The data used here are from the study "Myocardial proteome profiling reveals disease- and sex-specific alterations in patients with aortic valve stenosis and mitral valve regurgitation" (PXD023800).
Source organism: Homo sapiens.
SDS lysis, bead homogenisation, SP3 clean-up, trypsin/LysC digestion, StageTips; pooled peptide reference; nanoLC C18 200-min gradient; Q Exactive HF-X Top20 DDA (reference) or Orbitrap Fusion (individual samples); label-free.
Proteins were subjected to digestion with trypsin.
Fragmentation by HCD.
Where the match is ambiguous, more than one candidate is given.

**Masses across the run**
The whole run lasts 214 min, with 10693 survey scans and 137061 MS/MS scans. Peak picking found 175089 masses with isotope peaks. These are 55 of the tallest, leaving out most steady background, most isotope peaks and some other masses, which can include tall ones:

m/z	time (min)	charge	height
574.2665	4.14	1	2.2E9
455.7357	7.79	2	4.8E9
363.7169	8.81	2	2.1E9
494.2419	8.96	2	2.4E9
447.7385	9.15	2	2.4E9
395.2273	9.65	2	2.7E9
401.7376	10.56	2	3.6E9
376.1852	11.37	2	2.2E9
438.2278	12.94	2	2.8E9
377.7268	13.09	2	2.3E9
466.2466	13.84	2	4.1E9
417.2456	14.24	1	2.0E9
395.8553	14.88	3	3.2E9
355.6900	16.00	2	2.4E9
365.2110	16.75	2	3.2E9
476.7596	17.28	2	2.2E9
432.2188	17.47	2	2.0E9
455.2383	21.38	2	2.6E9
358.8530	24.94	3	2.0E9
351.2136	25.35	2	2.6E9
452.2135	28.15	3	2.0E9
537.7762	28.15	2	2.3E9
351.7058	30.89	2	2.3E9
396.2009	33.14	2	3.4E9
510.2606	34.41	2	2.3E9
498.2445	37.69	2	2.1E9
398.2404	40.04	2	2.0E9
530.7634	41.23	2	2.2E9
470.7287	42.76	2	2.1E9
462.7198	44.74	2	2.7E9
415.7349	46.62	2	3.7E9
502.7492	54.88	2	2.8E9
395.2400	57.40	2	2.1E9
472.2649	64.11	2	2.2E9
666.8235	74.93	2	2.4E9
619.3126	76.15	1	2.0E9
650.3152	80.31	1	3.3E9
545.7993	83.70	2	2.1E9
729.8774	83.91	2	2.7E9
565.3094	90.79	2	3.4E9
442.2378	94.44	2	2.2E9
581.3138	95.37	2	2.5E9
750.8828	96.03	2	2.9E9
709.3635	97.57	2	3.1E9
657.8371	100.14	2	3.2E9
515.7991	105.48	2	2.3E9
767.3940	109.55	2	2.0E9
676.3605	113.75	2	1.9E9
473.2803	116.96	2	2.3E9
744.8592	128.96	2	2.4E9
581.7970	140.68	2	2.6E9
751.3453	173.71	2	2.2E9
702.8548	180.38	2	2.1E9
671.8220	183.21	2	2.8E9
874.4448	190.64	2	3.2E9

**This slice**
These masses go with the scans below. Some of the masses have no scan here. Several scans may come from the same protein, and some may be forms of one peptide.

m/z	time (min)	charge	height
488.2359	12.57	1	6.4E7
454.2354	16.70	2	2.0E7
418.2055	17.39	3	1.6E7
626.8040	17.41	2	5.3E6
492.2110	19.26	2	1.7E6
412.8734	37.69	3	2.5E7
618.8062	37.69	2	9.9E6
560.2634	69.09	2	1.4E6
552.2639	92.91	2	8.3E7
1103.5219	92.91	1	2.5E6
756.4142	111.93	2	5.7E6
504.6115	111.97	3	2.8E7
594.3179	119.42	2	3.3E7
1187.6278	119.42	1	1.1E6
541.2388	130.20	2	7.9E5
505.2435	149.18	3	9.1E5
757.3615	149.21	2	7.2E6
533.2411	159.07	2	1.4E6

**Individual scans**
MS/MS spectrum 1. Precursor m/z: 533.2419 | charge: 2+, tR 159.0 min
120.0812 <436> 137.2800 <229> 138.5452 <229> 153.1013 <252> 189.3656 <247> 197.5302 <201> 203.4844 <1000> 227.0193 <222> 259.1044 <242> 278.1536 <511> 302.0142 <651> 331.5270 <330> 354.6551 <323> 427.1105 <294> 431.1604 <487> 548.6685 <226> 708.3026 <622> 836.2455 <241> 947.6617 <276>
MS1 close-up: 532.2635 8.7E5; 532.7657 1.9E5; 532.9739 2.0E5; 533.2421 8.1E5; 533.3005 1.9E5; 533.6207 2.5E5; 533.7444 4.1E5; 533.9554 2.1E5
Peaks accounted for: y2 at 278.1536, y6 at 708.3026, y6^2 at 354.6551, b2 at 259.1044, internal-PMSD at 431.1604, Imm-F at 120.0812
Sequences that fit:
1) (-17.03)-QFVPMSDMK 90%
Source protein: Titin (TTN, Q8WZ42)

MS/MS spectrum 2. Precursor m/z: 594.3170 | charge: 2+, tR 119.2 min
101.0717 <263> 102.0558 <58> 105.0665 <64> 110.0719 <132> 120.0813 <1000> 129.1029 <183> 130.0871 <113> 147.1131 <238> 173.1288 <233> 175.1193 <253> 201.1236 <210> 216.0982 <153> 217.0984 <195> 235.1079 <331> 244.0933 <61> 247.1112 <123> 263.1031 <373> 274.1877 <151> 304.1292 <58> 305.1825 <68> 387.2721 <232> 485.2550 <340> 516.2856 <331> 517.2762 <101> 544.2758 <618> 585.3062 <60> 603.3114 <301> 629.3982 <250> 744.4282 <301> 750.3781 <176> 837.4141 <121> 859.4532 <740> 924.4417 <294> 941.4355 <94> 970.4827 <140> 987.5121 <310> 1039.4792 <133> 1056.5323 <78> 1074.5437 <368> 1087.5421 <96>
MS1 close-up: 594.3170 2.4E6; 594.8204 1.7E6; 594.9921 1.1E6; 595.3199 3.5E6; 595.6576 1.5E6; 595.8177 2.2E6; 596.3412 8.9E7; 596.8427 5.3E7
Peaks accounted for: y1 at 175.1193, y2 at 274.1877, y3 at 387.2721, y5 at 629.3982, y6 at 744.4282, y7 at 859.4532, y8 at 987.5121, y9 at 1074.5437, b2 at 201.1236, y8-NH3 at 970.4827, y8-H2O^2 at 485.2550, y9-H2O at 1056.5323, a2 at 173.1288, Imm-Q at 101.0717, Imm-E at 102.0558
Sequences that fit:
1) LSQDDLEIVR 99%
Source protein: Titin (TTN, Q8WZ42)

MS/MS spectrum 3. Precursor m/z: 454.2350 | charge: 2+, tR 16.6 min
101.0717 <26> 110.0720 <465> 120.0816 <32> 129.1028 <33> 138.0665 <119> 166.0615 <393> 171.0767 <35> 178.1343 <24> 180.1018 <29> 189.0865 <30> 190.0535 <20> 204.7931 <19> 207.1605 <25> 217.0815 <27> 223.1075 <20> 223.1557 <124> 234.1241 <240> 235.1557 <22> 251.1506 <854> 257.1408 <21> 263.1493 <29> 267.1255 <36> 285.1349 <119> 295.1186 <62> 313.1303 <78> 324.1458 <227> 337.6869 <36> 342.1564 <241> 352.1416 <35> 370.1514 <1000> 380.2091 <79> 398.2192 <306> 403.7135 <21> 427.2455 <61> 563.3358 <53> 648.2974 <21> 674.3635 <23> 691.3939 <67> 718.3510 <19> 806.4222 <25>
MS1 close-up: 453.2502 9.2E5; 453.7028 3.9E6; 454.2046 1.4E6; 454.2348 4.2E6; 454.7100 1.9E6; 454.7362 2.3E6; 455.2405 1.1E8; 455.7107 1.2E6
Peaks accounted for: y4 at 563.3358, y5 at 691.3939, y6 at 806.4222, y6^2 at 403.7135, b2 at 217.0815, y1-H2O at 129.1028, y5-NH3 at 674.3635, y5-NH3^2 at 337.6869, b5-NH3^2 at 324.1458, a2 at 189.0865, Imm-Q at 101.0717
Sequences that fit:
1) TDQYRPK 50%
2) other 50%
Source protein: Titin (TTN, Q8WZ42), if the peptide is right

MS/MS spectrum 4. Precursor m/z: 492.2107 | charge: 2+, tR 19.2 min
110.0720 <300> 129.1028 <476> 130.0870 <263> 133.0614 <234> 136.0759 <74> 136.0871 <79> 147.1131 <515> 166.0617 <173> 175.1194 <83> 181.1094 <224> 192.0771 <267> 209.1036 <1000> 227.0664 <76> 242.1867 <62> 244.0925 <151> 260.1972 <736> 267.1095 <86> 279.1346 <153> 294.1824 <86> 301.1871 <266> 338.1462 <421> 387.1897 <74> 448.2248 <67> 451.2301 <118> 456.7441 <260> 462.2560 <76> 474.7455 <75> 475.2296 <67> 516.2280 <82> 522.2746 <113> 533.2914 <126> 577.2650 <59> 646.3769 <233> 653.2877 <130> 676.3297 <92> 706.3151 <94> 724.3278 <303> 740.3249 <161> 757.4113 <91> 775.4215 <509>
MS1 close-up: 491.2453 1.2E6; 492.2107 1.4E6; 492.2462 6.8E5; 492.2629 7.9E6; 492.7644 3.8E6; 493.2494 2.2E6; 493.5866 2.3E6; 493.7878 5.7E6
Peaks accounted for: y1 at 147.1131, y3 at 301.1871, y4 at 448.2248, y5 at 577.2650, y6 at 740.3249, b2 at 244.0925, y1-H2O at 129.1028, y1-NH3 at 130.0870, y6-CH4SO at 676.3297, b2-NH3 at 227.0664, Imm-Y at 136.0759
Sequences that fit:
1) DQYEM(+15.99)PGK 99%
Source protein: Titin (TTN, Q8WZ42)

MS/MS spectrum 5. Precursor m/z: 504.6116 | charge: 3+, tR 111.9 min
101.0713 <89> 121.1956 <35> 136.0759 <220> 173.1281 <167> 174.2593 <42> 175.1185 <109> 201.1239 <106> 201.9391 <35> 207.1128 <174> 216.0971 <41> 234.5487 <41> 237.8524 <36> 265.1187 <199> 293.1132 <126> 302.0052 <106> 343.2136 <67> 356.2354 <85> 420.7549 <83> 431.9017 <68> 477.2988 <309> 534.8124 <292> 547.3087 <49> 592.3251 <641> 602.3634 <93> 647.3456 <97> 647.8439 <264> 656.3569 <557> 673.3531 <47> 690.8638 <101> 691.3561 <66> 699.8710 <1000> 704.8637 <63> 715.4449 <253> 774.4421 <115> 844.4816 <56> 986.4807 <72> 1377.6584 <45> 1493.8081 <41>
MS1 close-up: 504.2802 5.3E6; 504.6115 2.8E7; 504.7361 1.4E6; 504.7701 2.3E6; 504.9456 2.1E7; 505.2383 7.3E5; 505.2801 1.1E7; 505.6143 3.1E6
Peaks accounted for: y1 at 175.1185, y6^2 at 356.2354, y7^2 at 420.7549, y8^2 at 477.2988, y9^2 at 534.8124, y10^2 at 592.3251, y11^2 at 656.3569, y12^2 at 699.8710, b2 at 201.1239, y11-H2O^2 at 647.3456, y11-NH3^2 at 647.8439, y12-H2O^2 at 690.8638, y12-NH3^2 at 691.3561, a2 at 173.1281, internal-SQ at 216.0971, Imm-Q at 101.0713
Sequences that fit:
1) LSQDDLEIVRPAR 99%
Source protein: Titin (TTN, Q8WZ42)

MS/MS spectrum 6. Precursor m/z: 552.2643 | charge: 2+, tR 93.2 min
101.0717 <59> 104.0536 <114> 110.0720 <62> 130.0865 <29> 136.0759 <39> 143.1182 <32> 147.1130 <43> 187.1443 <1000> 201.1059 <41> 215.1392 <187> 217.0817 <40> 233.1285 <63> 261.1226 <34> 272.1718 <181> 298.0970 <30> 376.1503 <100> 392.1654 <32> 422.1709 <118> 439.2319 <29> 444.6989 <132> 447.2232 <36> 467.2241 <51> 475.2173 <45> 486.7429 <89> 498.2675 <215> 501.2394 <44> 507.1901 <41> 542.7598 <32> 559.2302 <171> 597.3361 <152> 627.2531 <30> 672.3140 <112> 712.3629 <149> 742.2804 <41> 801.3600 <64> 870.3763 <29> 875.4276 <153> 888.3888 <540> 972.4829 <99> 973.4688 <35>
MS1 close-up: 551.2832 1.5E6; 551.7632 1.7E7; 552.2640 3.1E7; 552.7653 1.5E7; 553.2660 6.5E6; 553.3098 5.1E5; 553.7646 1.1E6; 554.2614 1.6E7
Peaks accounted for: y2 at 272.1718, y4 at 498.2675, y5 at 597.3361, y6 at 712.3629, y7 at 875.4276, y8 at 972.4829, y8^2 at 486.7429, b3 at 392.1654, b4 at 507.1901, a2 at 201.1059, internal-PYD at 376.1503, internal-PYDV at 475.2173, Imm-M at 104.0536, Imm-Y at 136.0759
Sequences that fit:
1) MPYDVPEPR 99%
Source protein: Titin (TTN, Q8WZ42)

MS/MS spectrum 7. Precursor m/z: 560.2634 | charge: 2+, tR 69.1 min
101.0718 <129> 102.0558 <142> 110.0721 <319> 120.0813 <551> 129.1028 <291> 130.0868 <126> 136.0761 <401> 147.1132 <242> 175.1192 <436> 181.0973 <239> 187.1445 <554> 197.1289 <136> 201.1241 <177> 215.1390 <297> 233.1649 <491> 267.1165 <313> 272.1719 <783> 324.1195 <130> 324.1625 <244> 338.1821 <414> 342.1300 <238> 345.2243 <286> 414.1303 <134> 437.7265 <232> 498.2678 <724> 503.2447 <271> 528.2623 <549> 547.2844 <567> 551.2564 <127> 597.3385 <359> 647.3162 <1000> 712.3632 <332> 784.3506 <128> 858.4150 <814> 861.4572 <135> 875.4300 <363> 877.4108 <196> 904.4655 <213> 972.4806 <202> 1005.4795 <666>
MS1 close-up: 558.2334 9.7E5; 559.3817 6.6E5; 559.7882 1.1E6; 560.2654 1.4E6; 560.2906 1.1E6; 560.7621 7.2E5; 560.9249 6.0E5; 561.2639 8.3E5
Against scan 6, this peptide measures about 16.00 Da heavier. The peaks in common include scan 6's y2, y4, y5, y6, y7 and y8.
Peaks accounted for: y1 at 175.1192, y2 at 272.1719, y4 at 498.2678, y5 at 597.3385, y6 at 712.3632, y7 at 875.4300, y8 at 972.4806, b2-CH4SO at 181.0973, b7-CH4SO at 784.3506, p-CH4SO^2 at 528.2623, p-H2O^2 at 551.2564, Imm-E at 102.0558, Imm-Y at 136.0761
Sequences that fit:
1) M(+15.99)PYDVPEPR 99%
Source protein: Titin (TTN, Q8WZ42)

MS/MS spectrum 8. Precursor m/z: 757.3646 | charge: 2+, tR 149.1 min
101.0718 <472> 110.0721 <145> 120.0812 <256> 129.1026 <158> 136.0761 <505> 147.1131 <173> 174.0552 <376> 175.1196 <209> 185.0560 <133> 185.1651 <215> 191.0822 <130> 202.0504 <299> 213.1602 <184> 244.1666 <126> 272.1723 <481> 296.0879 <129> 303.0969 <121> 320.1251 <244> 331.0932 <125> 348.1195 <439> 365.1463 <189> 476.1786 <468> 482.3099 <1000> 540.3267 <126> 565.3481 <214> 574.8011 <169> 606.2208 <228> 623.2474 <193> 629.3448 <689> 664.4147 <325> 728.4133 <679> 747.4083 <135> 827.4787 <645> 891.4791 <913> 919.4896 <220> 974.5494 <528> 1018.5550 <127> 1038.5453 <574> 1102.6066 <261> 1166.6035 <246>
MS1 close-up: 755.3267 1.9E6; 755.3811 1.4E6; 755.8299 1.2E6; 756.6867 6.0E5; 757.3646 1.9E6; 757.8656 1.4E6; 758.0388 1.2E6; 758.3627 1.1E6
Peaks accounted for: y1 at 175.1196, y2 at 272.1723, y4 at 482.3099, y5 at 629.3448, y6 at 728.4133, y7 at 891.4791, y8 at 1038.5453, y9 at 1166.6035, b2 at 348.1195, b3 at 476.1786, b4 at 623.2474, y5-CH4SO at 565.3481, y6-CH4SO at 664.4147, y7-CH4SO at 827.4787, y8-CH4SO at 974.5494, y9-CH4SO at 1102.6066, b4-NH3 at 606.2208, a1 at 191.0822, a2 at 320.1251, Imm-Q at 101.0718, Imm-F at 120.0812, Imm-Y at 136.0761
Sequences that fit:
1) W(+31.99)EQFYVM(+15.99)PLPR 90%
Source protein: Titin (TTN, Q8WZ42)

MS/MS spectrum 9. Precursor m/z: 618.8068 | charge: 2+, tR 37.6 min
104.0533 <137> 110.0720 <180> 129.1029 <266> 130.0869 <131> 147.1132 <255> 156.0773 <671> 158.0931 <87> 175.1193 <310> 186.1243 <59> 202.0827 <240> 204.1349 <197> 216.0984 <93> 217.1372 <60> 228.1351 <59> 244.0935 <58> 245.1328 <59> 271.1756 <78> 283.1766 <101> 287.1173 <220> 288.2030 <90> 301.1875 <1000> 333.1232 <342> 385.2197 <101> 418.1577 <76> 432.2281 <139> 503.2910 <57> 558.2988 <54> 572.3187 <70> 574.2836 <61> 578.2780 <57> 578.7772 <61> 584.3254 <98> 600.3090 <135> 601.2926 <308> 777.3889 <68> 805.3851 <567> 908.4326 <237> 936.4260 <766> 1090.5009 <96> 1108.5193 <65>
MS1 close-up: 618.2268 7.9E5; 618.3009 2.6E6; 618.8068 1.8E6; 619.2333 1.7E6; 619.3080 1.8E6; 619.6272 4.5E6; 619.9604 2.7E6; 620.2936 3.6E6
Peaks accounted for: y1 at 147.1132, y2 at 204.1349, y3 at 301.1875, y4 at 432.2281, b3 at 385.2197, b6 at 805.3851, b7 at 936.4260, b9 at 1090.5009, y1-H2O at 129.1029, y1-NH3 at 130.0869, y2-H2O at 186.1243, y3-H2O at 283.1766, a6 at 777.3889, a7 at 908.4326, internal-DQ-CO at 216.0984, internal-DQ at 244.0935, Imm-M at 104.0533
Sequences that fit:
1) IRDQYEMPGK 99%
Source protein: Titin (TTN, Q8WZ42)

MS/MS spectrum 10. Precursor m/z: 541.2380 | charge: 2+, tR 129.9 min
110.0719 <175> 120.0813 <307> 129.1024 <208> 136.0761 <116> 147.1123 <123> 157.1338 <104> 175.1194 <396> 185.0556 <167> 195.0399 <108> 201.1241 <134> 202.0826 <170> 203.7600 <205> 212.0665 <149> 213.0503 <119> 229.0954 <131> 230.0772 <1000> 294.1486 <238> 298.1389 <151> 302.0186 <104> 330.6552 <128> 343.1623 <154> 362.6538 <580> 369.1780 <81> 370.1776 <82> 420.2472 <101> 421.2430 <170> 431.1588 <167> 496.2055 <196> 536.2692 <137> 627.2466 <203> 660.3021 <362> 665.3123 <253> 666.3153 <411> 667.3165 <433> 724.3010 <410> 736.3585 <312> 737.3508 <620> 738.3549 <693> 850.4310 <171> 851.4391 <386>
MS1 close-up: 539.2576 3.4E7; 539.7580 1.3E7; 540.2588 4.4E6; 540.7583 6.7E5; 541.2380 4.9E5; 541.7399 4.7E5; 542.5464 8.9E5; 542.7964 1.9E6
Against scan 1, the neutral mass is about 15.99 Da heavier. Moved by the same mass, divided by the ion's charge: that scan's y2 to 294.1486, y6 to 724.3010, y6^2 to 362.6538.
Peaks accounted for: y1 at 147.1123, y2 at 294.1486, y4 at 496.2055, y5 at 627.2466, y6 at 724.3010, y6^2 at 362.6538, y1-H2O at 129.1024, y6-CH4SO at 660.3021, y6-CH4SO^2 at 330.6552, internal-PMSD at 431.1588, Imm-F at 120.0813
Sequences that fit:
1) (-17.03)-QFVPMSDM(+15.99)K 99%
Source protein: Titin (TTN, Q8WZ42)

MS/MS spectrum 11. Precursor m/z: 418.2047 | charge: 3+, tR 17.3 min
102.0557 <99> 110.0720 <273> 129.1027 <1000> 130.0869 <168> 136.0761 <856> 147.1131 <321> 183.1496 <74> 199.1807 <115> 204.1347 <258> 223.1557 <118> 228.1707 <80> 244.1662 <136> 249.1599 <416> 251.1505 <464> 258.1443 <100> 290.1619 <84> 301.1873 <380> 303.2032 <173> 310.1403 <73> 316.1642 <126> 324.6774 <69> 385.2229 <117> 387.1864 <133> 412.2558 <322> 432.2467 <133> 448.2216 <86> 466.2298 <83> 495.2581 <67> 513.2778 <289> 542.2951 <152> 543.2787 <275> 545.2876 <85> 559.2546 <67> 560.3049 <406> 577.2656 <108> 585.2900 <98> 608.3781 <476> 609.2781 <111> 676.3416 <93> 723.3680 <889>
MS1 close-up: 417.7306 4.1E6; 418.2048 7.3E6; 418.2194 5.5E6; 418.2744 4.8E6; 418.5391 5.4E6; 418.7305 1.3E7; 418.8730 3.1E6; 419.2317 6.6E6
Relative to scan 9, this peptide measures about 15.99 Da heavier. Shared peaks include that scan's b3, y1, y2 and y3. Shifted by that mass: that scan's y4 to 448.2216.
Peaks accounted for: y1 at 147.1131, y2 at 204.1347, y3 at 301.1873, y4 at 448.2216, y5 at 577.2656, b3 at 385.2229, b4 at 513.2778, b5 at 676.3416, y1-H2O at 129.1027, y1-NH3 at 130.0869, y5-H2O at 559.2546, Imm-E at 102.0557, Imm-Y at 136.0761
Sequences that fit:
1) IRDQYEM(+15.99)PGK 99%
Source protein: Titin (TTN, Q8WZ42)

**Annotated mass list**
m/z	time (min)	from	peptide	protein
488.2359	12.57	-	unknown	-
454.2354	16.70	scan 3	TDQYRPK (only a guess)	TTN, if the peptide is right
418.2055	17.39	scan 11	IRDQYEM(+15.99)PGK	TTN
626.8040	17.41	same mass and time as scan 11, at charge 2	IRDQYEM(+15.99)PGK	TTN
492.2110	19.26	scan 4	DQYEM(+15.99)PGK	TTN
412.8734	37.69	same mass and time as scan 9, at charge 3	IRDQYEMPGK	TTN
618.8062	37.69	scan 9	IRDQYEMPGK	TTN
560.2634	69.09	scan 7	M(+15.99)PYDVPEPR	TTN
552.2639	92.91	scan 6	MPYDVPEPR	TTN
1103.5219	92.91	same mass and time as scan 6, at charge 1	MPYDVPEPR	TTN
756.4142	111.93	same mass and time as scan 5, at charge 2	LSQDDLEIVRPAR	TTN
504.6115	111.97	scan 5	LSQDDLEIVRPAR	TTN
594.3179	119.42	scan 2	LSQDDLEIVR	TTN
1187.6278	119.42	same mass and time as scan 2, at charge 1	LSQDDLEIVR	TTN
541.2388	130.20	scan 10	(-17.03)-QFVPMSDM(+15.99)K	TTN
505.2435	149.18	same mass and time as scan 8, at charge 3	W(+31.99)EQFYVM(+15.99)PLPR	TTN
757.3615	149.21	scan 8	W(+31.99)EQFYVM(+15.99)PLPR	TTN
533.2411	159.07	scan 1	(-17.03)-QFVPMSDMK	TTN

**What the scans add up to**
- Scans 1, 2, 4, 5, 6, 7, 8, 9, 10 and 11: 7 peptides of Titin (TTN, Q8WZ42). These scans cover residues 32897-32905, 32920-32928, 32933-32942, 32959-32969 and 32983-32995 of its 34350 residues. Scan 3 may belong here too.